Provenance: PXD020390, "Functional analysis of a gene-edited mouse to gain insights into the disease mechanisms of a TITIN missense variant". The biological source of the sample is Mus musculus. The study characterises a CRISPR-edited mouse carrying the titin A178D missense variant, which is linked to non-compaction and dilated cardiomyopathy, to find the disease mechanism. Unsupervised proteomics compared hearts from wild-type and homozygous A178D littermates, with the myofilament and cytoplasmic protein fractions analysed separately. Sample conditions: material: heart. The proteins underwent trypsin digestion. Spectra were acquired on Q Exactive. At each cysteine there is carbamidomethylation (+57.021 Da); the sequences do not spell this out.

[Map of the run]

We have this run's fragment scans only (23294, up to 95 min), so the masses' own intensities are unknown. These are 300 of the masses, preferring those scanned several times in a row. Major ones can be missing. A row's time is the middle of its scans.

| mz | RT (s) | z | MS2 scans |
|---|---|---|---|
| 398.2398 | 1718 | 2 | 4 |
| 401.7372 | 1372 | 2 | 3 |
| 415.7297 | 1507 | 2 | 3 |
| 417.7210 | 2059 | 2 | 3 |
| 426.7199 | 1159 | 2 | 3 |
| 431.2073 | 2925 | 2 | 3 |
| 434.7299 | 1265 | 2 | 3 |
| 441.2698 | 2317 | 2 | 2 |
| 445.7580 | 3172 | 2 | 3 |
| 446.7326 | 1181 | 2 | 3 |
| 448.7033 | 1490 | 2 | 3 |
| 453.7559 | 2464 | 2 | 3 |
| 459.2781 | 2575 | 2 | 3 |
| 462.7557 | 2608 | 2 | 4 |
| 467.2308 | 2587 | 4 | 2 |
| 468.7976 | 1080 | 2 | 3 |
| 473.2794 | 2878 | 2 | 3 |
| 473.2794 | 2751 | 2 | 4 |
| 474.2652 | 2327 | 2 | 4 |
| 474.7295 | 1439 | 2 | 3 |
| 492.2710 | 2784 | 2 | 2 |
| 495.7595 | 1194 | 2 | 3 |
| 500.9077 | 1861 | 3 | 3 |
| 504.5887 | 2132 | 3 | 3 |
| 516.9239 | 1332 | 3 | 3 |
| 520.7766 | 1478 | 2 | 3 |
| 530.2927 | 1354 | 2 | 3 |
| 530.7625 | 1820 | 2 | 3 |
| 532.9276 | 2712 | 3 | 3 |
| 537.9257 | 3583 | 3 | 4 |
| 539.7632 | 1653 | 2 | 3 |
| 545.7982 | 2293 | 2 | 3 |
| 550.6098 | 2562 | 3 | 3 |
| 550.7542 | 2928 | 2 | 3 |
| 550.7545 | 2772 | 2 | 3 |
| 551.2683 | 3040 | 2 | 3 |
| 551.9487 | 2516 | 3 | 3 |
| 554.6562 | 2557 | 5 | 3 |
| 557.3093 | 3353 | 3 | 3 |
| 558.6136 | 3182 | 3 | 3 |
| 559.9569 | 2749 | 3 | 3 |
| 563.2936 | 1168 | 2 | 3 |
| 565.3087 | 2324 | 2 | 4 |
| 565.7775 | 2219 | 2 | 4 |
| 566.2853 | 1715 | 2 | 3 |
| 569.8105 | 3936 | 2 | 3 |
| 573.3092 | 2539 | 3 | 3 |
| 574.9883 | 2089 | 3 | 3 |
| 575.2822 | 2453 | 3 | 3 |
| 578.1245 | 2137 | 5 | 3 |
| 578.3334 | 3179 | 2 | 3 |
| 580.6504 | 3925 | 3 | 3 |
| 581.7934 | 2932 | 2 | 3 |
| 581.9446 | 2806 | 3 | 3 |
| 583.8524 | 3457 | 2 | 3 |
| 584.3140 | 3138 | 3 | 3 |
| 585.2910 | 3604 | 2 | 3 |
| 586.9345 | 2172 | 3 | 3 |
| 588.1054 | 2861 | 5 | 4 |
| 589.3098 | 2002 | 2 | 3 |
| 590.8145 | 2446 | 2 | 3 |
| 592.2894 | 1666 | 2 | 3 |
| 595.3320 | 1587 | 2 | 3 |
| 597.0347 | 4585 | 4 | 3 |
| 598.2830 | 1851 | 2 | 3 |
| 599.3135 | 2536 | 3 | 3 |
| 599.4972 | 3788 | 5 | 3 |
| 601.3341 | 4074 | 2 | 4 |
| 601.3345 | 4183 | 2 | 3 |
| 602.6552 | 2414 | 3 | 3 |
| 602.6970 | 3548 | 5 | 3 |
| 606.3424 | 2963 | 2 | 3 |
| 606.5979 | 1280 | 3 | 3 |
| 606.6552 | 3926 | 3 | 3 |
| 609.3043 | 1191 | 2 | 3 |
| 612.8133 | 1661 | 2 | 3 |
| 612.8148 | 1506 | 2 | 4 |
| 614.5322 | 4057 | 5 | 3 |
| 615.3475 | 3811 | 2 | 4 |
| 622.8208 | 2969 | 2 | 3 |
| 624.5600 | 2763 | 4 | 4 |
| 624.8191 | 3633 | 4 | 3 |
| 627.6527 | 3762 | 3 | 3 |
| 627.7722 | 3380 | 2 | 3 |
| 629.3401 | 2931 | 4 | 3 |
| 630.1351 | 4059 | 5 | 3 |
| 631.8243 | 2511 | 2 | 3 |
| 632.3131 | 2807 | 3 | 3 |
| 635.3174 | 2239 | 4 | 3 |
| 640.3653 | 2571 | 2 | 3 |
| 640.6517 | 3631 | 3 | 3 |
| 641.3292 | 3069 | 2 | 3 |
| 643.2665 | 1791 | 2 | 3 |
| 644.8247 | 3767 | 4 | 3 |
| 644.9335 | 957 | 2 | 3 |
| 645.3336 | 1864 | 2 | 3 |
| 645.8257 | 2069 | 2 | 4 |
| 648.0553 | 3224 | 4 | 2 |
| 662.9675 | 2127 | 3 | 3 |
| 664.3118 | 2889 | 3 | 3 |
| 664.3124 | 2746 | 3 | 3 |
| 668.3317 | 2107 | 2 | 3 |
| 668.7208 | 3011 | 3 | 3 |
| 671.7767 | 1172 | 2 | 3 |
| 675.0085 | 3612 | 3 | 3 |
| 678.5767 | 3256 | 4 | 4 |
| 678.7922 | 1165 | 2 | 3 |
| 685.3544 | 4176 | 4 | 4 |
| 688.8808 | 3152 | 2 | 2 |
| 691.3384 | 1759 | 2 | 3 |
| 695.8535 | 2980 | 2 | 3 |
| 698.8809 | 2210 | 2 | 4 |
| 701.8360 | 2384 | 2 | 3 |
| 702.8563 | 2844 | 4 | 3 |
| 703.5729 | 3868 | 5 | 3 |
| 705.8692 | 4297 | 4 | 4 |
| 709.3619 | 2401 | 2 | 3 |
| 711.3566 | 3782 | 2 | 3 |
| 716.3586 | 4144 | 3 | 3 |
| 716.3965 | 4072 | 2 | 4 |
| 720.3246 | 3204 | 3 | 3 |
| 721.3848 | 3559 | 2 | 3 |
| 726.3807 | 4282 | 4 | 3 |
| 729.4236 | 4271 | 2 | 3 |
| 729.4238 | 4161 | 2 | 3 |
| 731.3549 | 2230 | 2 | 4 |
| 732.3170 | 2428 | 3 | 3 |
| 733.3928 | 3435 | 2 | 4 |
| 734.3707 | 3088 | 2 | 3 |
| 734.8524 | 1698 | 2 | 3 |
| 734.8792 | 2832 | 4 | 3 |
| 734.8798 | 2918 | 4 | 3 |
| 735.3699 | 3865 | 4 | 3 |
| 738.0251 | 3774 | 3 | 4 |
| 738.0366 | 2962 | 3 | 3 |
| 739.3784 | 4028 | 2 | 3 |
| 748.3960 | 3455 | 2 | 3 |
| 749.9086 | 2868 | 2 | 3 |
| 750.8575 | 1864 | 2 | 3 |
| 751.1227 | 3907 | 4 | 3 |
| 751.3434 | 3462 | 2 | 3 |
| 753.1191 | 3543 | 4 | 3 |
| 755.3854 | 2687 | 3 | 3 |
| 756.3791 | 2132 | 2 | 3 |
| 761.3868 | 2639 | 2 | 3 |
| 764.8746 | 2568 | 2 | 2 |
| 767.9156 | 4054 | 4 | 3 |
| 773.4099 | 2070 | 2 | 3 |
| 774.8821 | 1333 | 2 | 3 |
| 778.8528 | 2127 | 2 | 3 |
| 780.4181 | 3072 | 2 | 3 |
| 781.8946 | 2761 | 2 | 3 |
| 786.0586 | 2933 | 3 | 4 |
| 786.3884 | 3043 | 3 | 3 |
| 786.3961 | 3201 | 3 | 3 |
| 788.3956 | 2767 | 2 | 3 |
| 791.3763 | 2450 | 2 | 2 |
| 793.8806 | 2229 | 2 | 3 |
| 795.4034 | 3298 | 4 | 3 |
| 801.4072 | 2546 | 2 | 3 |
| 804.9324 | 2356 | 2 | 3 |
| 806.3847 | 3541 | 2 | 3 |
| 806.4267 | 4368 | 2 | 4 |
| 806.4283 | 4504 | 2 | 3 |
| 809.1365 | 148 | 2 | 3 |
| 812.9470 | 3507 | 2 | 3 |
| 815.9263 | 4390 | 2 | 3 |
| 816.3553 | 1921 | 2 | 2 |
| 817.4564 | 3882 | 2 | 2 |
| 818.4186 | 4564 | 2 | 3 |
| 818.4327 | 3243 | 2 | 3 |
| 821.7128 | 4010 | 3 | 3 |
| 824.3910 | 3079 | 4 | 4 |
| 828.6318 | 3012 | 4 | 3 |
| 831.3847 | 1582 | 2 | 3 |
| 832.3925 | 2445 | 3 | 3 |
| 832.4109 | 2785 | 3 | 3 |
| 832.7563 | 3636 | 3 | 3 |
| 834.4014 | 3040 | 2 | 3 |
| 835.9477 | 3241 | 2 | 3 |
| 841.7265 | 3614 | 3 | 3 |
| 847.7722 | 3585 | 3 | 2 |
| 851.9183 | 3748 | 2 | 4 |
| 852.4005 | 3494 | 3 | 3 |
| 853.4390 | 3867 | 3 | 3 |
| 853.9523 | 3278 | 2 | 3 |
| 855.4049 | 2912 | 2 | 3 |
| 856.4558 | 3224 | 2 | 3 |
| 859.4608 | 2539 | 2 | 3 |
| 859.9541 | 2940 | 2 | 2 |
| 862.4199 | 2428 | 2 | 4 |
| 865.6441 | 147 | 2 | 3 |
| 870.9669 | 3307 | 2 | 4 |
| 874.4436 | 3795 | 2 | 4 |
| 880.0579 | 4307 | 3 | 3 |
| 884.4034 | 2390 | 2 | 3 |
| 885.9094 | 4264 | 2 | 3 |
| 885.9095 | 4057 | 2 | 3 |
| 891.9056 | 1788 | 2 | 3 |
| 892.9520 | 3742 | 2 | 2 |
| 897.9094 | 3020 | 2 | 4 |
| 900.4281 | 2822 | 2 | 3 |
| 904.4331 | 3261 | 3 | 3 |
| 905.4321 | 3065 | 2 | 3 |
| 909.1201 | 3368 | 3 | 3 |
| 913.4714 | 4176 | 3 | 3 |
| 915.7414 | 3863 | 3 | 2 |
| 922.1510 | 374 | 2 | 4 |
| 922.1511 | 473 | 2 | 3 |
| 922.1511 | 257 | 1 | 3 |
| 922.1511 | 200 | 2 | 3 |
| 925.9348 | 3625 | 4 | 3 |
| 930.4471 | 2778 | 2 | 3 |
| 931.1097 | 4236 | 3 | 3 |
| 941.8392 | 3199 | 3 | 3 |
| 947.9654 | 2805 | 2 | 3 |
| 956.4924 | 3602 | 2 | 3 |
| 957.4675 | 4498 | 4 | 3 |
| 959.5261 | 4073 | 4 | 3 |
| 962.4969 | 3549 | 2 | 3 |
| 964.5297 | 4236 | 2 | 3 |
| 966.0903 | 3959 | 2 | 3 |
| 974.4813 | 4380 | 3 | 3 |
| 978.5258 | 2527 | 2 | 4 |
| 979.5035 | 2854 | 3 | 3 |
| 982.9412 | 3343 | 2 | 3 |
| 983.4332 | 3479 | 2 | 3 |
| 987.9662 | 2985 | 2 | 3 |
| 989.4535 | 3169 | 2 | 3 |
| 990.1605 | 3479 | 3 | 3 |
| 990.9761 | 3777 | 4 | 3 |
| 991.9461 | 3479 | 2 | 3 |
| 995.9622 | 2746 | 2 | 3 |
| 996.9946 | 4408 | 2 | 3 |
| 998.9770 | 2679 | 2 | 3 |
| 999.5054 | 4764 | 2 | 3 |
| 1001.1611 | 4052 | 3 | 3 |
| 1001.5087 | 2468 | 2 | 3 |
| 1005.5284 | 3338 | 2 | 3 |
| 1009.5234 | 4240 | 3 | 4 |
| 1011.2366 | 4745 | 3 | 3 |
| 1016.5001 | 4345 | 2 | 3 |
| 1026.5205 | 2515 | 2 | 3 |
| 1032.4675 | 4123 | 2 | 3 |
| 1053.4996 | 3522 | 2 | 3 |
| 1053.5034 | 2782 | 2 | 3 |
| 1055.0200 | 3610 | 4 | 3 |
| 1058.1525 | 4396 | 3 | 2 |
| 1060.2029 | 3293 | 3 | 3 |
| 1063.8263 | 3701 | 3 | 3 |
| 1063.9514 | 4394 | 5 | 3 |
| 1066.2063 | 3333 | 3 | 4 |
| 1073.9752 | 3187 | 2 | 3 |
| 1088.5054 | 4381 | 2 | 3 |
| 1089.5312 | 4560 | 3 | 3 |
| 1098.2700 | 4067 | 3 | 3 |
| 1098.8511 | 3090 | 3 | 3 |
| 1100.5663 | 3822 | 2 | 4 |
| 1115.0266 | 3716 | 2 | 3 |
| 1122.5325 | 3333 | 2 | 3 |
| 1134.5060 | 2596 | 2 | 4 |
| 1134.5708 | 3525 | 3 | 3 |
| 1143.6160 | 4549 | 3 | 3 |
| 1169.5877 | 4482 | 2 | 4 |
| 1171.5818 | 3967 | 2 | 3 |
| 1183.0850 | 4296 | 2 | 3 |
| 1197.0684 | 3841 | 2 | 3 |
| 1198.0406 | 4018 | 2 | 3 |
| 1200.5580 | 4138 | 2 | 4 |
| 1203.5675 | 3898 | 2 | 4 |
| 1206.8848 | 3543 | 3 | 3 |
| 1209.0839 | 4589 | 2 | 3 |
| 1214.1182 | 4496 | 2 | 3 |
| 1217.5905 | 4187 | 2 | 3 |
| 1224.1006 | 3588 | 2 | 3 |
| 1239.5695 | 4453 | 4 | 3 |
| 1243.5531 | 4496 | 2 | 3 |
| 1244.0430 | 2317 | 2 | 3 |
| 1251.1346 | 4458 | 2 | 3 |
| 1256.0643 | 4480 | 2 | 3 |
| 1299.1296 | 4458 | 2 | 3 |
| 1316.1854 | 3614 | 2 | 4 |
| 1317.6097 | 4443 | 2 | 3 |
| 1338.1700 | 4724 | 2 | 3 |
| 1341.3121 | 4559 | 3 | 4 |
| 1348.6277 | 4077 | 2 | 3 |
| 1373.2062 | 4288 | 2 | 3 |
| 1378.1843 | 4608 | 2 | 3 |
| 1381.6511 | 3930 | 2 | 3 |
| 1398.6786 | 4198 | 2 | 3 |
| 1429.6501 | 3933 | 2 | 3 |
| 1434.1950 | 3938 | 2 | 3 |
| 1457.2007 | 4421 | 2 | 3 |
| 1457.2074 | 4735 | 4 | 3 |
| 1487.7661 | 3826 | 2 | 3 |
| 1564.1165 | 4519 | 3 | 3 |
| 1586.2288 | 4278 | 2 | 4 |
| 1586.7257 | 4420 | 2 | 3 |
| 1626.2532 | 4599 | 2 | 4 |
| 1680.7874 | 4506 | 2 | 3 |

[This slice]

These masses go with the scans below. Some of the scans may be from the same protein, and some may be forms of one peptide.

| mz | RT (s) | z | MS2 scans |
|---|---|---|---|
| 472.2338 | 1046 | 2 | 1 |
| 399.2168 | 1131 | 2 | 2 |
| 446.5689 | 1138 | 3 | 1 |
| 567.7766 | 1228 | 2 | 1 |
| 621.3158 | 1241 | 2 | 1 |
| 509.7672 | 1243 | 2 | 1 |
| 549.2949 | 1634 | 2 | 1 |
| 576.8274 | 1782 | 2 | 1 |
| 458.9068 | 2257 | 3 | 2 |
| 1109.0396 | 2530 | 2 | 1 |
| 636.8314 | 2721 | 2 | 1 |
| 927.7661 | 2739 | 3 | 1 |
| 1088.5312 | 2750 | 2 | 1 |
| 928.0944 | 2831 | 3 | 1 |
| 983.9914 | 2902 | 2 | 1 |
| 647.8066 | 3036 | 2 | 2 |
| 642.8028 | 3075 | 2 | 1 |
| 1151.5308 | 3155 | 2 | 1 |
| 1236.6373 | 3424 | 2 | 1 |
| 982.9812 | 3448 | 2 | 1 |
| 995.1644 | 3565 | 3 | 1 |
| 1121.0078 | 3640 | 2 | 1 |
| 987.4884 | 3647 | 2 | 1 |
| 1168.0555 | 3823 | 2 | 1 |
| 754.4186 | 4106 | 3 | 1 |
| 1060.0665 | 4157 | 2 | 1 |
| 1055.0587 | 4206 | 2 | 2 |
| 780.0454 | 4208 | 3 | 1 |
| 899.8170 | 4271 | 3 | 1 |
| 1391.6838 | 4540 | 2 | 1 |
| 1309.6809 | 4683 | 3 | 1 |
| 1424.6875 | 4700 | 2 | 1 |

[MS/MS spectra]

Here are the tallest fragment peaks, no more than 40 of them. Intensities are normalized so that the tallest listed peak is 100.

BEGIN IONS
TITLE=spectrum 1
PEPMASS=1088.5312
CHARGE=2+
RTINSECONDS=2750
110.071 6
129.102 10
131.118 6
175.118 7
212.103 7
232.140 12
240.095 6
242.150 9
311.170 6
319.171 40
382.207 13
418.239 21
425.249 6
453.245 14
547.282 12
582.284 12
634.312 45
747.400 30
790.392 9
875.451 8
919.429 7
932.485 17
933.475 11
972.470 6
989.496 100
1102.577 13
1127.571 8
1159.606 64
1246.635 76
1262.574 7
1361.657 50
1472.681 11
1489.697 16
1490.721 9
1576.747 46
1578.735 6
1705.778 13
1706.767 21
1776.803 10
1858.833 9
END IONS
Top hit: AGLGTAESQN[+0.9840]SGLGGQLSEVSGR 0.99
Source protein: Synaptopodin 2-like protein (Synpo2l, Q8BWB1)
Matched peaks:
989.496 y10
1246.635 y13
1159.606 y12
1361.657 y14
1576.747 y16
634.312 y6
319.171 y3
747.400 y7
418.239 y4
932.485 y9
1489.697 y15
453.245 b6-H2O
382.207 b5-H2O
1102.577 y11
1705.778 y17
232.140 y2
582.284 b7-H2O
547.282 y5
1472.681 y15-NH3
1776.803 y18
242.150 b3
875.451 y8
175.118 y1
972.470 y10-NH3

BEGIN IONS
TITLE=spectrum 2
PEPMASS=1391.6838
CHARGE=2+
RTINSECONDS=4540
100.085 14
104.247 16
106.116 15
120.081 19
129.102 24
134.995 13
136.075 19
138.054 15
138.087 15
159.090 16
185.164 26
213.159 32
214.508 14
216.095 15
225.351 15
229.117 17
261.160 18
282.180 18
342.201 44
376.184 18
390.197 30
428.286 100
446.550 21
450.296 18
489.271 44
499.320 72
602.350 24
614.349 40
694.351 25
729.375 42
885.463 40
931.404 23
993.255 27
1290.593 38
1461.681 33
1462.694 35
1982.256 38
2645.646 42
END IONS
Top hit: IVEFLQSFDEITAMTGDGVN[+0.9840]DAPALK 0.90
Source protein: Sarcoplasmic/endoplasmic reticulum calcium ATPase 2 (Atp2a2, O55143)
Matched peaks:
428.286 y4
499.320 y5
342.201 b3
489.271 b4
729.375 y7
885.463 y9
614.349 y6
1462.694 y15 iso1
1461.681 y15
213.159 b2
185.164 a2
129.102 y1-H2O
602.350 b5
120.081 immonium F
261.160 internal-FL
376.184 internal-VEF
282.180 internal-PAL
229.117 internal-VE
216.095 internal-QS

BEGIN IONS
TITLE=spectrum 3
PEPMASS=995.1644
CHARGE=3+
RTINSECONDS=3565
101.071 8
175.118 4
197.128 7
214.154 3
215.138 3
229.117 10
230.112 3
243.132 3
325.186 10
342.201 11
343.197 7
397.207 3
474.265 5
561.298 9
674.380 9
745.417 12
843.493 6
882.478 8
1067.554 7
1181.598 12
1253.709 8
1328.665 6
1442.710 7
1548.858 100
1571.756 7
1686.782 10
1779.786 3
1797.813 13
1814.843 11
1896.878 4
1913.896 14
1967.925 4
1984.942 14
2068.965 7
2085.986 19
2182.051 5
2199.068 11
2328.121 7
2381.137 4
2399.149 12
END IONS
Top hit: LTQLEAELTAVQDENFNANHALSGLER 0.99
Source protein: Laminin subunit beta-2 (Lamb2, Q61292)
Matched peaks:
2085.986 y19
1984.942 y18
1913.896 y17
1797.813 y16-NH3
2399.149 y22
1181.598 y11
745.417 y7
1814.843 y16
2199.068 y20
1686.782 y15
325.186 b3-H2O
561.298 y5
674.380 y6
882.478 y8
101.071 immonium Q
1067.554 y10
1442.710 y13
2068.965 y19-NH3
1571.756 y14
2328.121 y21
197.128 b2-H2O
343.197 b3
1328.665 y12
2182.051 y20-NH3
474.265 y4
1896.878 y17-NH3
175.118 y1
2381.137 y22-H2O
1967.925 y18-NH3
215.138 b2
243.132 internal-LE
230.112 internal-TQ
Probably mixed in: VELVPPTPAEIPTAIQSVK, charge 2, m/z 995.07; its peaks: b2 229.117, b3 342.201, y8 843.493, y12 1253.709, y15 1548.858

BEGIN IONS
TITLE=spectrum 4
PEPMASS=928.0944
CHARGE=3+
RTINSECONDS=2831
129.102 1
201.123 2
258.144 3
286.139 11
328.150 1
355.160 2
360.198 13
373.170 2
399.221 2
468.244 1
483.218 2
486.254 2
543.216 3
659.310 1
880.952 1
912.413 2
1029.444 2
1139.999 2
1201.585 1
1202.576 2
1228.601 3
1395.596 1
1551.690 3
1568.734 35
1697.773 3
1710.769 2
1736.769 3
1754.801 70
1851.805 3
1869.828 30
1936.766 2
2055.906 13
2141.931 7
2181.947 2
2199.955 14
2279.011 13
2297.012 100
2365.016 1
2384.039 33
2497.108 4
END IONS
Top hit: DGLLSPGSWN[+0.9840]GEPGGEGSRPATPSDGAGR 0.85
Source protein: Junctophilin-2 (Jph2, Q9ET78)
Matched peaks:
2297.012 y24
1754.801 y19
1568.734 y17
2384.039 y25
1869.828 y20
2199.955 y23
2279.011 y24-H2O
360.198 y4
2055.906 y21
286.139 b3
2497.108 y26
1228.601 y13
1851.805 y20-H2O
1697.773 y18
543.216 internal-PGSWN[+0.9840]
258.144 a3
1139.999 y24-H2O^2
486.254 b5
399.221 b4
201.123 internal-LS
2181.947 y23-H2O
659.310 y7
468.244 b5-H2O

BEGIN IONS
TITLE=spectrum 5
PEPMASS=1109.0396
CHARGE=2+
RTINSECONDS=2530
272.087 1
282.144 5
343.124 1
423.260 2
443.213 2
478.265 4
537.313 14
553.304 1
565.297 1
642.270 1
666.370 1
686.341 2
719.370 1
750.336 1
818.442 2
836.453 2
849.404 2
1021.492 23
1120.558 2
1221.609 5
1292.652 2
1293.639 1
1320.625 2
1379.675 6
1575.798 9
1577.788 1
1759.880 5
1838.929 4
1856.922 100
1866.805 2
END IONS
Top hit: SDSAPPSPVSATVPEEEPPAPR 0.99
Source protein: Junctophilin-2 (Jph2, Q9ET78)
Matched peaks:
1856.922 y18
1021.492 y9
537.313 y5
1575.798 y15
1379.675 y13
1759.880 y17
282.144 internal-PPS
1221.609 y11
478.265 internal-PPSPV
1838.929 y18-H2O
1292.652 y12
1120.558 y10
272.087 b3-H2O
1293.639 b14
565.297 internal-PPSPVS
343.124 b4-H2O
642.270 b7

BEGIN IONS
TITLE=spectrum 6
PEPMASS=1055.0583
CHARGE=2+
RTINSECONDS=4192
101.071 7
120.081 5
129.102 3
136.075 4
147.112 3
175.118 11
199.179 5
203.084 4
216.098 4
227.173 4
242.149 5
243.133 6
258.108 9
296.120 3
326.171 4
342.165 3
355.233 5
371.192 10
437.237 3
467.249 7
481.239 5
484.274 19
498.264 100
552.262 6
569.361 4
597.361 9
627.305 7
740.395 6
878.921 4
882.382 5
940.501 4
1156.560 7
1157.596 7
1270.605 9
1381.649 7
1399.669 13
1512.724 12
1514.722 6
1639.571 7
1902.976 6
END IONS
Top hit: LLQEILENSESLLEPPER 0.99
Source protein: Junctophilin-2 (Jph2, Q9ET78)
Matched peaks:
498.264 y4
484.274 b4
1399.669 y12
1512.724 y13
175.118 y1
371.192 internal-LQE
597.361 b5
258.108 internal-QE
1270.605 y11
1156.560 y10
101.071 immonium Q
1381.649 y12-H2O
627.305 y5
467.249 b4-NH3
740.395 y6
243.133 internal-EI
242.149 internal-LQ
199.179 a2
481.239 y4-NH3
355.233 b3
940.501 y8
227.173 b2
569.361 a5
437.237 internal-LEPP

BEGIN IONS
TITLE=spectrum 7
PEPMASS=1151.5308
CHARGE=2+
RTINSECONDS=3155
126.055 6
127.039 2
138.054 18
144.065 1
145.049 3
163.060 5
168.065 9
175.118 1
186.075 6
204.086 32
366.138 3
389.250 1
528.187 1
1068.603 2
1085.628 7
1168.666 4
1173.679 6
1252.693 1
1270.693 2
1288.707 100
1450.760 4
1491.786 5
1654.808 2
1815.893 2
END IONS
Top hit: DGLALN[+1216.4229]LTLR 0.90
Source protein: Laminin subunit beta-2 (Lamb2, Q61292)
Matched peaks:
1288.707 Y1
204.086 HexNAc
138.054 HexNAc fragment
168.065 HexNAc-2H2O
1085.628 Y0
186.075 HexNAc-H2O
1491.786 Y2
366.138 HexHexNAc
1815.893 Y4
144.065 HexNAc fragment
175.118 y1
389.250 y3
528.187 Hex2HexNAc

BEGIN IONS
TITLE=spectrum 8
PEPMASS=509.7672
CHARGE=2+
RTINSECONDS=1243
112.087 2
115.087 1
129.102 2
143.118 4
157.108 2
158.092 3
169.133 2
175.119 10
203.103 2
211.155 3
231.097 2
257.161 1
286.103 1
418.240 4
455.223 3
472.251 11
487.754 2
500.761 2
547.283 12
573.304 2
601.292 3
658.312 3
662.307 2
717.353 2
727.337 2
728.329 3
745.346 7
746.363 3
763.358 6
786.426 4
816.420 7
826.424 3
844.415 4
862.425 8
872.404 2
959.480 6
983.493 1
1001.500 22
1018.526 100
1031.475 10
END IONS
Top hit: RVTDEGSVR 0.99
Source protein: Synaptopodin 2-like protein (Synpo2l, Q8BWB1)
Matched peaks:
1018.526 p
547.283 y5
472.251 b4
175.119 y1
862.425 y8
745.346 b7
816.420 a8
763.358 y7
418.240 y4
844.415 b8
158.092 y1-NH3
455.223 b4-NH3
601.292 b5
658.312 b6
727.337 b7-H2O
717.353 a7
500.761 p-H2O^2
662.307 y6
112.087 immonium R-NH3
157.108 y1-H2O
257.161 y2-NH3

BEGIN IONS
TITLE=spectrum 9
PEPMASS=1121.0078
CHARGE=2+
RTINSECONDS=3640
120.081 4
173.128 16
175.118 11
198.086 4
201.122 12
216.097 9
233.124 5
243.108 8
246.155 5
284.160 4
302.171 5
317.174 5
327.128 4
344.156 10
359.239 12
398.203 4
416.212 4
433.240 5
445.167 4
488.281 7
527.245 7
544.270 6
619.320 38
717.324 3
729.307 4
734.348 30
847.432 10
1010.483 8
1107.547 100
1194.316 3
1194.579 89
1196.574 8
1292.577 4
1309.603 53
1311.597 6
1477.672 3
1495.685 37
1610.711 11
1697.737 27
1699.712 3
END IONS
Top hit: SLTNQSDWDSPYLDMELAR 0.99
Source protein: Synaptopodin 2-like protein (Synpo2l, Q8BWB1)
Matched peaks:
1107.547 y9
1194.579 y10
1309.603 y11
619.320 y5
1495.685 y12
734.348 y6
1697.737 y14
173.128 a2
359.239 y3
201.122 b2
175.118 y1
1610.711 y13
847.432 y7
344.156 internal-TNQ
216.097 internal-TN
243.108 internal-NQ
527.245 b5-NH3
488.281 y4
544.270 b5
246.155 y2
302.171 b3
445.167 internal-NQSD
398.203 b4-H2O
416.212 b4
284.160 b3-H2O
198.086 internal-TN-H2O
729.307 b7-NH3
1292.577 y11-NH3
717.324 y6-NH3
1477.672 y12-H2O

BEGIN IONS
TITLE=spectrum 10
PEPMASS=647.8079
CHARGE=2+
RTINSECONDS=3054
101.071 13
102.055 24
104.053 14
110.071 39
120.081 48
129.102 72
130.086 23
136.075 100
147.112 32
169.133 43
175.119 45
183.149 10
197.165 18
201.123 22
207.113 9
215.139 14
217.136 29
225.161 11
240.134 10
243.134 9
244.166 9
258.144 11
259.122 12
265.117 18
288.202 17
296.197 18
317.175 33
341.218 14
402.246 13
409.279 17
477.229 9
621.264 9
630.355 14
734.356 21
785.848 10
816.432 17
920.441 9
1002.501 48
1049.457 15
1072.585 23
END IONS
Top hit: YEGEWLDNLR 0.99
Source protein: Junctophilin-2 (Jph2, Q9ET78)
Matched peaks:
136.075 immonium Y
1002.501 y8
175.119 y1
102.055 immonium E
265.117 a2
288.202 y2
816.432 y6
630.355 y5
402.246 y3

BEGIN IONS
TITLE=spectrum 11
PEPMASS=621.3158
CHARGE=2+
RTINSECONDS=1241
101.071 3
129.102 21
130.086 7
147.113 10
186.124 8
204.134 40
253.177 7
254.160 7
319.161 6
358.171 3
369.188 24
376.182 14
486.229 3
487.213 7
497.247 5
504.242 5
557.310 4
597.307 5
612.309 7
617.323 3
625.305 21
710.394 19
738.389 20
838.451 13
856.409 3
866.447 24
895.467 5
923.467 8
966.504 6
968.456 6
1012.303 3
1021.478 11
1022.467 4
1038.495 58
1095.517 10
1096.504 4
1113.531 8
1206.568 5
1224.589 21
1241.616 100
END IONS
Top hit: RPDQQLQGDGK 0.99
Source protein: SERPINE1 mRNA-binding protein 1 (Serbp1, Q9CY58)
Matched peaks:
1241.616 p
1038.495 b9
204.134 y2
866.447 b7
369.188 b3
129.102 y1-H2O
625.305 b5
738.389 b6
710.394 a6
376.182 y4
838.451 a7
1021.478 b9-NH3
147.113 y1
1095.517 b10
186.124 y2-H2O
923.467 b8
254.160 b2
612.309 p-H2O^2
487.213 y5-NH3
130.086 y1-NH3
319.161 y3
504.242 y5
597.307 a5
497.247 b4
895.467 a8
856.409 y8-NH3
101.071 immonium Q
617.323 y6
358.171 y4-H2O
486.229 y5-H2O

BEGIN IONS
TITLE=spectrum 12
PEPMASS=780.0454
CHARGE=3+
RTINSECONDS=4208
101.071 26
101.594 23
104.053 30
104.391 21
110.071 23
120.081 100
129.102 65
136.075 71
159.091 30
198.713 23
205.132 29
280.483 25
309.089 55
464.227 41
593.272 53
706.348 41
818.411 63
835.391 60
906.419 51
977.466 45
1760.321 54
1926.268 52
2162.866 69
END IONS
Top hit: YHSLGLFPMDSLAAEIEGTMR 0.90
Source protein: Trafficking kinesin-binding protein 1 (Trak1, Q6PD31)
Matched peaks:
120.081 immonium F
136.075 immonium Y
818.411 b7
835.391 y7
593.272 y5
906.419 y8
977.466 y9
464.227 y4
706.348 y6
104.053 immonium M
110.071 immonium H

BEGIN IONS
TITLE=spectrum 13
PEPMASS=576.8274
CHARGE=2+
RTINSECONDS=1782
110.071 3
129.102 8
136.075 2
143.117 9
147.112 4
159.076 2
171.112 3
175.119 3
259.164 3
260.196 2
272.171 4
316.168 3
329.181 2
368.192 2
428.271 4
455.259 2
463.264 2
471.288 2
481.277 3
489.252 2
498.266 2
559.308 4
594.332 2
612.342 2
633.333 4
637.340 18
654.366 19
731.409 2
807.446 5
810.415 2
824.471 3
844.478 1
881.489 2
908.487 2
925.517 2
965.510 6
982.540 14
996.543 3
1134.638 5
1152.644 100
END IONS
Top hit: GLGTGLPERPR 0.99
Source protein: Junctophilin-2 (Jph2, Q9ET78)
Matched peaks:
1152.644 p
654.366 y5
637.340 y5-NH3
982.540 y9
143.117 a2
965.510 y9-NH3
807.446 y7-NH3
428.271 y3
272.171 y2
171.112 b2
824.471 y7
175.119 y1
481.277 b6-H2O
881.489 b9
908.487 y8-NH3
368.192 b5-H2O
463.264 y8^2
925.517 y8
329.181 b4

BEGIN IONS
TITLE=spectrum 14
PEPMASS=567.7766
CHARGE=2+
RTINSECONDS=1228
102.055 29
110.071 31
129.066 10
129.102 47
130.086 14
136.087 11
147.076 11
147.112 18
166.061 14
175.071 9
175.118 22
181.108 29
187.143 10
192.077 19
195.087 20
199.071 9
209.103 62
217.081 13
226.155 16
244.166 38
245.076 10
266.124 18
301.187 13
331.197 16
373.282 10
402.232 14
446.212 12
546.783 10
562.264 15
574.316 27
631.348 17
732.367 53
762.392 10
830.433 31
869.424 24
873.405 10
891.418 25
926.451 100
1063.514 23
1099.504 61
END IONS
Top hit: AHGHGLCTGPK 0.99
Source protein: Junctophilin-2 (Jph2, Q9ET78) (or a close relative)
Matched peaks:
926.451 y9
209.103 b2
732.367 y7
129.102 y1-H2O
244.166 y2
110.071 immonium H
181.108 a2
869.424 y8
1063.514 y10
195.087 internal-HG
266.124 b3
147.112 y1
226.155 y2-H2O
562.264 y5
130.086 y1-NH3
402.232 y4
301.187 y3

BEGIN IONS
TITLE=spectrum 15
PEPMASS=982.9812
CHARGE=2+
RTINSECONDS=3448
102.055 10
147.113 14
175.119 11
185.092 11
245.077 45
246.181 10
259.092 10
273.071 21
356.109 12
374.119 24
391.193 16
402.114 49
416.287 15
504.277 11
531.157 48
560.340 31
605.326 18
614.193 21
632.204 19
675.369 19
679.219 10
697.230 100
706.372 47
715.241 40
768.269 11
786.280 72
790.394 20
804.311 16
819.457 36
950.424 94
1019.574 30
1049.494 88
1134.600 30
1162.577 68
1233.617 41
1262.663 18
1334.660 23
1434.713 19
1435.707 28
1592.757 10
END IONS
Top hit: DSIGGTGDQDSLLTTLSER 0.90
Source protein: Unconventional myosin-XVIIIa (Myo18a, A0A4Y5WWJ7)
Matched peaks:
706.372 y6
819.457 y7
1019.574 y9
1134.600 y10
1435.707 y13 iso1
1434.713 y13
605.326 y5
1262.663 y11
391.193 y3
504.277 y4
175.119 y1
102.055 immonium E

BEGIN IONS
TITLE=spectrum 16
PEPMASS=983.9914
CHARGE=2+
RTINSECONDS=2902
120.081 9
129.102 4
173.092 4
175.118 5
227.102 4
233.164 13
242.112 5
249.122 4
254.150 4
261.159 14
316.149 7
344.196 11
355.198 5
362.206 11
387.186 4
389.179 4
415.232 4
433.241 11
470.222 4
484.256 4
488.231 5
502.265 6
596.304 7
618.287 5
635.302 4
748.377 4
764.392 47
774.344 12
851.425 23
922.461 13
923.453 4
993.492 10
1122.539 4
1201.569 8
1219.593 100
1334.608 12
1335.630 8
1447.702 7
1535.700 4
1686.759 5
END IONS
Top hit: IFTASLDPEAASPAYSQAK 0.99
Source protein: Unconventional myosin-XVIIIa (Myo18a, A0A4Y5WWJ7)
Matched peaks:
1219.593 y12
764.392 y7
851.425 y8
261.159 b2
922.461 y9
233.164 a2
1334.608 y13
433.241 b4
362.206 b3
344.196 b3-H2O
993.492 y10
120.081 immonium F
1201.569 y12-H2O
316.149 internal-SLD
1447.702 y14
596.304 y5
502.265 b5-H2O
618.287 internal-PAYSQA
415.232 b4-H2O
249.122 internal-FT
748.377 b7
387.186 internal-ASLD
1122.539 y11
227.102 internal-PE
173.092 internal-TA
129.102 y1-H2O

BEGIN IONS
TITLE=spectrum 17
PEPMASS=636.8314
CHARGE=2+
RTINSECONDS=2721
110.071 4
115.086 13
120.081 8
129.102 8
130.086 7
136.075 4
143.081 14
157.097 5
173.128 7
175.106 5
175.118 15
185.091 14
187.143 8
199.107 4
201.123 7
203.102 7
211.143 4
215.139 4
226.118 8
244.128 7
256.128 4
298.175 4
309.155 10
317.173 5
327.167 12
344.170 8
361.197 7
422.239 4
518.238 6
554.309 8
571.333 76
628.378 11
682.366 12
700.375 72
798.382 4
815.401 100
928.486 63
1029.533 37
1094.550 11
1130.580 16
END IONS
Top hit: AATTLDEPIWR 0.99
Source protein: Synaptopodin 2-like protein (Synpo2l, Q8BWB1)
Matched peaks:
815.401 y6
571.333 y4
700.375 y5
928.486 y7
1029.533 y8
1130.580 y9
175.118 y1
185.091 internal-TT-H2O
143.081 b2
115.086 a2
327.167 b4-H2O
682.366 y5-H2O
344.170 y2-NH3
554.309 y4-NH3
187.143 internal-TL-CO
226.118 b3-H2O
244.128 b3
361.197 y2
203.102 internal-TT
175.106 internal-TT-CO
215.139 internal-TL
211.143 internal-PI
798.382 y6-NH3

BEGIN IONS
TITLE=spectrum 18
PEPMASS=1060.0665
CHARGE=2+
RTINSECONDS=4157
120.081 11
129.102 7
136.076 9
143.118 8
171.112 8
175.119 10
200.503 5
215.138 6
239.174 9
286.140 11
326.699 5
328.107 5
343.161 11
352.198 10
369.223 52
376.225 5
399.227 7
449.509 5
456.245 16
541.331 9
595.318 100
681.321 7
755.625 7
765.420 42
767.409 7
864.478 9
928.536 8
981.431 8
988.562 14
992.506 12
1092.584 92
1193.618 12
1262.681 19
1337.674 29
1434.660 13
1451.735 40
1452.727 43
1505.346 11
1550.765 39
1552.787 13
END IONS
Top hit: GLLDGLVNGSTPMVGIPEPPR 0.99
Source protein: Synaptopodin 2-like protein (Synpo2l, Q8BWB1)
Matched peaks:
595.318 y5
1092.584 y10
369.223 y3
1452.727 y14 iso1
765.420 y7
1451.735 y14
1337.674 y13
456.245 b5
1193.618 y11
286.140 internal-LDG
343.161 internal-GSTP
352.198 y3-NH3
175.119 y1
864.478 y8
143.118 a2
171.112 b2
399.227 b4

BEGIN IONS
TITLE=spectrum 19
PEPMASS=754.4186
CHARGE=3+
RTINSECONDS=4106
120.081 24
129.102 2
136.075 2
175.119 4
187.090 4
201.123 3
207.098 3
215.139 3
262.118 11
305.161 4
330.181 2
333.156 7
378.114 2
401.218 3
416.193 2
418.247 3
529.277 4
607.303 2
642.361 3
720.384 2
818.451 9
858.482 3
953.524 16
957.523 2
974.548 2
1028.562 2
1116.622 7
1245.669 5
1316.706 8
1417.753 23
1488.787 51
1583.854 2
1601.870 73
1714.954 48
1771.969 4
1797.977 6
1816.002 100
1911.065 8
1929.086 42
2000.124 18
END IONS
Top hit: GGFALTLLATAEAARPQGLFTR 0.99
Source protein: Junctophilin-2 (Jph2, Q9ET78)
Matched peaks:
1816.002 y17
1601.870 y15
1488.787 y14
1714.954 y16
1929.086 y18
120.081 immonium F
1417.753 y13
2000.124 y19
262.118 b3
818.451 y7
1911.065 y18-H2O
1316.706 y12
333.156 b4
1116.622 y10
1797.977 y17-H2O
1245.669 y11
529.277 b6-H2O
175.119 y1
305.161 a4
215.139 internal-LT
642.361 b7-H2O
401.218 y7-NH3^2
957.523 y8-NH3
1583.854 y15-H2O
974.548 y8
1028.562 y9-NH3

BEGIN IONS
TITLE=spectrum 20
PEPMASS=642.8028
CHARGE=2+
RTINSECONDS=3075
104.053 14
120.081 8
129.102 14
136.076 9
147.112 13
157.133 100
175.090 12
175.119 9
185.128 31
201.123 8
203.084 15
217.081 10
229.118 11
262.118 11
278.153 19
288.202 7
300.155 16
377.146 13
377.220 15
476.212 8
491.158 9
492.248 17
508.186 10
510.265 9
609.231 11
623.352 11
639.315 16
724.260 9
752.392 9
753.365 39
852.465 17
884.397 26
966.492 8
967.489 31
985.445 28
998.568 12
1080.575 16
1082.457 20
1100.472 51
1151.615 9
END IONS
Top hit: ALDTMNFDVMK 0.99
Source protein: Polyadenylate-binding protein (Pabpc4, Q6PHQ9)
Matched peaks:
157.133 a2
1100.472 y9
753.365 y6
185.128 b2
985.445 y8
884.397 y7
1082.457 y9-H2O
278.153 y2
492.248 y4
639.315 y5
300.155 b3
377.220 y3
104.053 immonium M
129.102 y1-H2O
377.146 internal-NFD
147.112 y1
262.118 internal-NF
229.118 internal-LD
217.081 internal-DT
508.186 internal-MNFD
201.123 internal-LD-CO
476.212 internal-NFDV
120.081 immonium F
Probably mixed in: MALDVEIATYR, charge 2, m/z 641.33; its peaks: y1 175.119, b2 203.084, y4 510.265, y5 623.352, y6 752.392, y8 966.492

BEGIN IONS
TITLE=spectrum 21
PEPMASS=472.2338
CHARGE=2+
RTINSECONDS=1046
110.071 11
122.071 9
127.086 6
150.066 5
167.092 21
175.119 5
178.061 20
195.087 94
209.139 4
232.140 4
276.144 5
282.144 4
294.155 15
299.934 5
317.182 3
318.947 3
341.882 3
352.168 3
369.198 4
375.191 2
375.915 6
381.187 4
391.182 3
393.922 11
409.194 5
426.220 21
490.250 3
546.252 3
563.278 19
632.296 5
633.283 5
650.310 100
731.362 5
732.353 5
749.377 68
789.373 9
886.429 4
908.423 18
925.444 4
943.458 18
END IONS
Top hit: GHVSHGHGR 0.99
Source protein: Large ribosomal subunit protein uL15 (Rpl27a, P14115)
Matched peaks:
650.310 y6
195.087 b2
749.377 y7
426.220 y4
167.092 a2
563.278 y5
943.458 p
294.155 b3
110.071 immonium H
633.283 y6-NH3
175.119 y1
276.144 b3-H2O
731.362 y7-H2O
732.353 y7-NH3
409.194 y4-NH3
632.296 y6-H2O
282.144 y5^2
886.429 y8
369.198 y3
232.140 y2
381.187 b4
546.252 y5-NH3
352.168 y3-NH3
375.191 y7^2

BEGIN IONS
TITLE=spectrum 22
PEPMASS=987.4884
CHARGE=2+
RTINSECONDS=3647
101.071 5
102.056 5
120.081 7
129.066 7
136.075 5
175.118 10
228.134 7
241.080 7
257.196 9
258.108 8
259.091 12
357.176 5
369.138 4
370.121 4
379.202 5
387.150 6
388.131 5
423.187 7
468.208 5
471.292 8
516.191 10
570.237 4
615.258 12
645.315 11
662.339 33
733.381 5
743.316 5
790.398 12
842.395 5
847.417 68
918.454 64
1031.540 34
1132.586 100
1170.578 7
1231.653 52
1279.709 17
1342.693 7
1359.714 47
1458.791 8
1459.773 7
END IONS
Top hit: GAEEEVQVTLAGGAPWGFR 0.99
Source protein: Synaptopodin 2-like protein (Synpo2l, Q8BWB1)
Matched peaks:
1132.586 y11
847.417 y8
918.454 y9
1231.653 y12
1359.714 y13
1031.540 y10
662.339 y5
259.091 internal-EE
790.398 y7
615.258 b6
645.315 y5-NH3
516.191 b5
175.118 y1
1458.791 y14
258.108 b3
120.081 immonium F
1342.693 y13-NH3
228.134 internal-VQ
129.066 b2
241.080 internal-EE-H2O
387.150 b4
743.316 b7
101.071 a2
388.131 internal-EEE
102.056 immonium E
357.176 internal-EVQ
733.381 y6
369.138 b4-H2O
370.121 internal-EEE-H2O

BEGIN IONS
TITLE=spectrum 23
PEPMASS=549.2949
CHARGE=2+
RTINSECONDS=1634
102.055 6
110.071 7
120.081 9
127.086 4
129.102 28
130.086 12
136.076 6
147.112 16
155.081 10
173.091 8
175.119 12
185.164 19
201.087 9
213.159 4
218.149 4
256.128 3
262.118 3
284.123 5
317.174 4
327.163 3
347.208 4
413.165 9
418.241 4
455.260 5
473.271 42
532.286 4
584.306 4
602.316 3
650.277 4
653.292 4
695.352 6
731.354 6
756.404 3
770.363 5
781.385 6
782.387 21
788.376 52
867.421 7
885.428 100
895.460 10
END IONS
Top hit: VLPGEEPGTAK 0.99
Source protein: Unconventional myosin-XVIIIa (Myo18a, A0A4Y5WWJ7)
Matched peaks:
885.428 y9
788.376 y8
473.271 y5
129.102 y1-H2O
185.164 a2
147.112 y1
130.086 y1-NH3
155.081 internal-PG
413.165 internal-PGEE
173.091 internal-TA
867.421 y9-H2O
731.354 y7
102.055 immonium E
284.123 internal-PGE
455.260 y5-H2O
770.363 y8-H2O
213.159 b2
584.306 y6-H2O
127.086 internal-PG-CO
218.149 y2
602.316 y6
256.128 internal-PGT
327.163 internal-PGTA

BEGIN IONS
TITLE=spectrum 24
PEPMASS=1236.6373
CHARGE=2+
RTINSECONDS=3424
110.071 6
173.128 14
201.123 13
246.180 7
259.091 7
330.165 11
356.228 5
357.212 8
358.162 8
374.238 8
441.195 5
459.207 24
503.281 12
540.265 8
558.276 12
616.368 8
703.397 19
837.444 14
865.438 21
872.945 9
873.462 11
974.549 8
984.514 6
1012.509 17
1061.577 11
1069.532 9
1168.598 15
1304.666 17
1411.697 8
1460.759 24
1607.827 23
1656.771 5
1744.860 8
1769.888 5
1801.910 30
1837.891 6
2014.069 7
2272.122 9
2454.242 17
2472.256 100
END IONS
Top hit: TVEEVLGHFGVNESTGLSLEQVK 0.99
Source protein: Sarcoplasmic/endoplasmic reticulum calcium ATPase 2 (Atp2a2, O55143)
Matched peaks:
2472.256 p
1801.910 y17
459.207 b4
1460.759 y14
1607.827 y15
865.438 b8
703.397 y6
1304.666 y12
1012.509 b9
1168.598 b11
173.128 a2
837.444 a8
201.123 b2
503.281 y4
558.276 b5
330.165 b3
1061.577 y10
1069.532 b10
872.945 y16^2
2272.122 y21
616.368 y5
358.162 internal-VEE
1411.697 b13
374.238 y3
974.549 y9
357.212 y3-NH3
540.265 b5-H2O
259.091 internal-EE
2014.069 y19
246.180 y2
984.514 a9
110.071 immonium H
356.228 y3-H2O
441.195 b4-H2O
1656.771 b16

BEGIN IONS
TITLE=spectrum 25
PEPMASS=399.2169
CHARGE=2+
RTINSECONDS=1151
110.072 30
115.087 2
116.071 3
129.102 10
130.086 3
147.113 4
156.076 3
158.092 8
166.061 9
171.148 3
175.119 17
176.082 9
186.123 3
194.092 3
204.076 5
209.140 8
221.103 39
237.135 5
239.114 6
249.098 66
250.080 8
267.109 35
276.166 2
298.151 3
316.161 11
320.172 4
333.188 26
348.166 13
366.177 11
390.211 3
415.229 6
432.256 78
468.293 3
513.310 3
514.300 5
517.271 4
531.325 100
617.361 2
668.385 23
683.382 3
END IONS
Top hit: EHVVGTR 0.99
Source protein: Laminin subunit beta-2 (Lamb2, Q61292)
Matched peaks:
531.325 y5
432.256 y4
249.098 b2-H2O
267.109 b2
110.072 immonium H
333.188 y3
668.385 y6
175.119 y1
348.166 b3-H2O
316.161 y3-NH3
366.177 b3
158.092 y1-NH3
209.140 internal-HV-CO
415.229 y4-NH3
239.114 a2
237.135 internal-HV
514.300 y5-NH3
513.310 y5-H2O
390.211 p-H2O^2
276.166 y2

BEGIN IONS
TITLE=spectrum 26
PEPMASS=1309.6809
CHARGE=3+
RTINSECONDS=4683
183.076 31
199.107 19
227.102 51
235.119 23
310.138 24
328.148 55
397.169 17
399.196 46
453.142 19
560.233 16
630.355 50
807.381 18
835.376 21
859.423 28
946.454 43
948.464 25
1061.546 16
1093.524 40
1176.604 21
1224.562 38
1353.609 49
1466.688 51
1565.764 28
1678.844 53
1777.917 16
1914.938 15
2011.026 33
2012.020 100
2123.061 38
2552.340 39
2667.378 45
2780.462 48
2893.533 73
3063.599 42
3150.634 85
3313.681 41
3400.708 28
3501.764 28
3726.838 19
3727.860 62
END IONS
Top hit: AQPETSYSGLLIDSLVLQPHVLVLEMFSGGDAAALER 0.99
Source protein: Laminin subunit beta-2 (Lamb2, Q61292)
Matched peaks:
2012.020 y19
3150.634 y30
2893.533 y27
3727.860 y35
328.148 internal-PET
1678.844 y16
227.102 internal-PE
1466.688 y14
630.355 y6
1353.609 y13
2780.462 y26
2667.378 y25
946.454 y10
3063.599 y29
1093.524 y11
2552.340 y24
1224.562 y12
2123.061 y20-NH3
183.076 b2-NH3
3501.764 y33
1565.764 y15
859.423 y9
310.138 internal-PET-H2O
235.119 internal-PH
1176.604 y22^2
199.107 internal-PE-CO
1061.546 y20-H2O^2
1777.917 y17
1914.938 y18

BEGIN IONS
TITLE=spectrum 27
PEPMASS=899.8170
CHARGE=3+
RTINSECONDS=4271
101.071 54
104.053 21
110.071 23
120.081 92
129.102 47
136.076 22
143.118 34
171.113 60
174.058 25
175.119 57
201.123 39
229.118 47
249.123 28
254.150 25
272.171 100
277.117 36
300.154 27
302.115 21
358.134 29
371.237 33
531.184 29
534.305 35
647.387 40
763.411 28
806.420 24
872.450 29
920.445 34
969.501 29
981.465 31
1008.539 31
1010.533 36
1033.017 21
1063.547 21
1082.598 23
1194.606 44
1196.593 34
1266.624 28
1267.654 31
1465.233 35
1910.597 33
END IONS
Top hit: unknown

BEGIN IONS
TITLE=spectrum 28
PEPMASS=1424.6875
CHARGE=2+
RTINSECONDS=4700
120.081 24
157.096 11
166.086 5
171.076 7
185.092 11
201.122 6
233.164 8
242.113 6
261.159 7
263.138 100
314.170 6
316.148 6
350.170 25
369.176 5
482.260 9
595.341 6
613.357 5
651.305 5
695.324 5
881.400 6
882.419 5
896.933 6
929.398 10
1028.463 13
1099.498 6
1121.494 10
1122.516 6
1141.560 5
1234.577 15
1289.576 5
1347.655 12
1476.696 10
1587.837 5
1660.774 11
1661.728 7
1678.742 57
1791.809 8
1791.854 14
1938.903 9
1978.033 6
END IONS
Top hit: LFDQFFGEHLLESDLFSTATSLSPF 0.99
Source protein: Alpha-crystallin B chain (Cryab, P23927)
Matched peaks:
263.138 y2
1678.742 b14
350.170 y3
120.081 immonium F
1234.577 b10
1791.854 b15
1347.655 b11
185.092 internal-SP
157.096 internal-SP-CO
1660.774 b14-H2O
1476.696 b12
1121.494 b9
1938.903 b16
233.164 a2
261.159 b2
1661.728 b14-NH3
316.148 internal-SDL
201.122 internal-SL
1099.498 b19^2
651.305 b5
166.086 y1

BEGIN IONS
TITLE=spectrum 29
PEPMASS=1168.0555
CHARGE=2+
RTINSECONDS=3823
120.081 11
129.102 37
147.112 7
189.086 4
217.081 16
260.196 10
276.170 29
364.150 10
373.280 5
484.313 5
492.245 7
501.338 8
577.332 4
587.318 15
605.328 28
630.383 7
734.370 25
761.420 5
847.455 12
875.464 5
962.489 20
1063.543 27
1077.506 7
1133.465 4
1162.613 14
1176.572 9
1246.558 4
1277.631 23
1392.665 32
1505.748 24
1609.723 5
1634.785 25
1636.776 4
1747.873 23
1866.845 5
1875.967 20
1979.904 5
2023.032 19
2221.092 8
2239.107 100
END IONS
Top hit: QLLM[+15.9949]ELGQNNDSEIEENKSK 0.90
Source protein: Inositol hexakisphosphate and diphosphoinositol-pentakisphosphate kinase 2 (Ppip5k2, Q6ZQB6)
Matched peaks:
129.102 y1-H2O
605.328 y5
734.370 y6
587.318 y5-H2O
847.455 y7
147.112 y1

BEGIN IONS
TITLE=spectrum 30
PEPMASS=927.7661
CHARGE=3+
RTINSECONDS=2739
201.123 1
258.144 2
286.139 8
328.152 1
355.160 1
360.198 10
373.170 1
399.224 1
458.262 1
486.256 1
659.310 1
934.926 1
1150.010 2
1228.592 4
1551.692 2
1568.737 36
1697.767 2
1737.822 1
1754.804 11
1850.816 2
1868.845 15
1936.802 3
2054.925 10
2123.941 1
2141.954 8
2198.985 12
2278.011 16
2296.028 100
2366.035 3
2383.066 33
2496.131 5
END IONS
Against scan 4, the neutral mass is about 0.98 Da lighter. Recurring here: scan 4's b3, b4, b5, y4, y7, y13, y17 and y19. Moved by the same mass: scan 4's y20 to 1868.845, y21 to 2054.925, y23 to 2198.985, y24 to 2296.028, y25 to 2383.066.
Top hit: DGLLSPGSWNGEPGGEGSRPATPSDGAGR 0.90
Source protein: Junctophilin-2 (Jph2, Q9ET78)
Matched peaks:
2296.028 y24
1568.737 y17
2383.066 y25
2278.011 y24-H2O
1868.845 y20
2198.985 y23
1754.804 y19
2054.925 y21
360.198 y4
286.139 b3
2141.954 y22
2496.131 y26
1228.592 y13
2366.035 y25-NH3
258.144 a3
486.256 b5
201.123 internal-LS
2123.941 y22-H2O
934.926 y20^2
659.310 y7
458.262 a5
399.224 b4

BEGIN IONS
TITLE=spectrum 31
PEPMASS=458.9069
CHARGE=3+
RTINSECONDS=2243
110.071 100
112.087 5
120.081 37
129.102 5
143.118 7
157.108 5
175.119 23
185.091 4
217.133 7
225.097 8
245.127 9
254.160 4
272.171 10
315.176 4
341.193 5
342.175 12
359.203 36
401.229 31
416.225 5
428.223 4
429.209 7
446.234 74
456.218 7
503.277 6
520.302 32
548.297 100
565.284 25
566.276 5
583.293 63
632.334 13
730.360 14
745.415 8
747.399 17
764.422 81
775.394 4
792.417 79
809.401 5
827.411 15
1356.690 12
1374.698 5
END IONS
Top hit: RPFFPFHSPSR 0.99
Source protein: Alpha-crystallin B chain (Cryab, P23927)
Matched peaks:
548.297 b4
110.071 immonium H
764.422 a6
792.417 b6
446.234 y4
583.293 y5
120.081 immonium F
359.203 y3
520.302 a4
401.229 b3
565.284 y5-H2O
175.119 y1
827.411 y7
730.360 y6
342.175 y3-NH3
245.127 y2-NH3
225.097 internal-HS
429.209 y4-NH3
341.193 y3-H2O
157.108 y1-H2O
112.087 immonium R-NH3
809.401 y7-H2O
1374.698 p
428.223 y4-H2O
775.394 b6-NH3
185.091 internal-SP
254.160 b2

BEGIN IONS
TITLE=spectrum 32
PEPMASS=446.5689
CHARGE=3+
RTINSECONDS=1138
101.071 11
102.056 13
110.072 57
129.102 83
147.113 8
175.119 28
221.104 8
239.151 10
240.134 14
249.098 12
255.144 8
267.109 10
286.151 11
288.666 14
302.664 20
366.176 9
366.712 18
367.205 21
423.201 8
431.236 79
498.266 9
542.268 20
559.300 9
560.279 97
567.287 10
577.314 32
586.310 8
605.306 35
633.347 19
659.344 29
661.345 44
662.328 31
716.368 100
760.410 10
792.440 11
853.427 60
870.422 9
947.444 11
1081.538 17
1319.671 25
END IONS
Top hit: QKVEHGVEGAQR 0.99
Source protein: Junctophilin-2 (Jph2, Q9ET78)
Matched peaks:
716.368 y7
560.279 y5
431.236 y4
853.427 y8
110.072 immonium H
661.345 b6-H2O
605.306 b5-NH3
662.328 b6-NH3
659.344 y6
175.119 y1
302.664 b5-H2O^2
542.268 y5-H2O
1081.538 y10
240.134 b2-NH3
102.056 immonium E
249.098 internal-EH-H2O
101.071 a1
286.151 y2-NH3
760.410 b7-H2O
239.151 b2-H2O
267.109 internal-EH
366.176 internal-VEH
423.201 internal-VEHG

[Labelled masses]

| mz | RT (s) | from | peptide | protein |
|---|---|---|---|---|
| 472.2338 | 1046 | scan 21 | GHVSHGHGR | Rpl27a |
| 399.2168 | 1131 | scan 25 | EHVVGTR | Lamb2 |
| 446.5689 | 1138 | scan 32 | QKVEHGVEGAQR | Jph2 |
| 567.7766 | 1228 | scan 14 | AHGHGLCTGPK | Jph2 (or a close relative) |
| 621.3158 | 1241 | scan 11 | RPDQQLQGDGK | Serbp1 |
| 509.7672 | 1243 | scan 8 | RVTDEGSVR | Synpo2l |
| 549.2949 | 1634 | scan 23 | VLPGEEPGTAK | Myo18a |
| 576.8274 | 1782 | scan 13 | GLGTGLPERPR | Jph2 |
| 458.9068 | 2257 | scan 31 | RPFFPFHSPSR | Cryab |
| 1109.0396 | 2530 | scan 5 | SDSAPPSPVSATVPEEEPPAPR | Jph2 |
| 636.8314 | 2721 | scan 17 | AATTLDEPIWR | Synpo2l |
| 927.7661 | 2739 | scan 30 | DGLLSPGSWNGEPGGEGSRPATPSDGAGR | Jph2 |
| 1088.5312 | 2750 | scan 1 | AGLGTAESQN[+0.9840]SGLGGQLSEVSGR | Synpo2l |
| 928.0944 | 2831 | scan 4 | DGLLSPGSWN[+0.9840]GEPGGEGSRPATPSDGAGR | Jph2 |
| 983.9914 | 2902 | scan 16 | IFTASLDPEAASPAYSQAK | Myo18a |
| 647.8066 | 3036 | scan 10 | YEGEWLDNLR | Jph2 |
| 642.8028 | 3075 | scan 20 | ALDTMNFDVMK | Pabpc4 |
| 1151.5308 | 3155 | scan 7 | DGLALN[+1216.4229]LTLR | Lamb2 |
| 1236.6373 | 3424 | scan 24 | TVEEVLGHFGVNESTGLSLEQVK | Atp2a2 |
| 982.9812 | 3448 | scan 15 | DSIGGTGDQDSLLTTLSER | Myo18a |
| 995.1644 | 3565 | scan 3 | LTQLEAELTAVQDENFNANHALSGLER | Lamb2 |
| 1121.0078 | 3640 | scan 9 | SLTNQSDWDSPYLDMELAR | Synpo2l |
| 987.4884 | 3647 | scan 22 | GAEEEVQVTLAGGAPWGFR | Synpo2l |
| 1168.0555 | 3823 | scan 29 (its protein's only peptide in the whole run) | QLLM[+15.9949]ELGQNNDSEIEENKSK | Ppip5k2 (rests on one peptide) |
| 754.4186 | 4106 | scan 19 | GGFALTLLATAEAARPQGLFTR | Jph2 |
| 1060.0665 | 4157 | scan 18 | GLLDGLVNGSTPMVGIPEPPR | Synpo2l |
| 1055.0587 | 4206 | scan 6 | LLQEILENSESLLEPPER | Jph2 |
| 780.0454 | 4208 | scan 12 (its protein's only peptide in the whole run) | YHSLGLFPMDSLAAEIEGTMR | Trak1 (rests on one peptide) |
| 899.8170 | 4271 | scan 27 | unassigned | - |
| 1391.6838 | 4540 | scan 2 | IVEFLQSFDEITAMTGDGVN[+0.9840]DAPALK | Atp2a2 |
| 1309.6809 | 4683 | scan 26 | AQPETSYSGLLIDSLVLQPHVLVLEMFSGGDAAALER | Lamb2 |
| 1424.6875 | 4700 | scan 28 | LFDQFFGEHLLESDLFSTATSLSPF | Cryab |

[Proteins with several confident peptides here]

- Scans 1, 8, 9, 17, 18 and 22: 6 peptides of Synaptopodin 2-like protein (Synpo2l, Q8BWB1). These scans cover residues 2-20, 83-91, 342-383, 730-750 and 910-920 of its 975 residues.
- Scans 2 and 24: 2 peptides of Sarcoplasmic/endoplasmic reticulum calcium ATPase 2 (Atp2a2, O55143). These scans cover residues 8-30 and 686-711 of its 1044 residues.
- Scans 3, 7, 25 and 26: 4 peptides of Laminin subunit beta-2 (Lamb2, Q61292). These scans cover residues 445-451, 705-741 and 1277-1313 of its 1799 residues.
- Scans 4, 5, 6, 10, 13, 14, 19, 30 and 32: 8 peptides of Junctophilin-2 (Jph2, Q9ET78). These scans cover residues 23-33, 195-216, 308-317, 358-369, 432-460, 497-525 and 591-612 of its 696 residues. 1 of the peptides could also come from a close relative.
- Scans 15, 16 and 23: 3 peptides of Unconventional myosin-XVIIIa (Myo18a, A0A4Y5WWJ7). These scans cover residues 106-116, 292-310 and 2008-2026 of its 2409 residues.
- Scans 28 and 31: 2 peptides of Alpha-crystallin B chain (Cryab, P23927). These scans cover residues 12-47 of its 175 residues.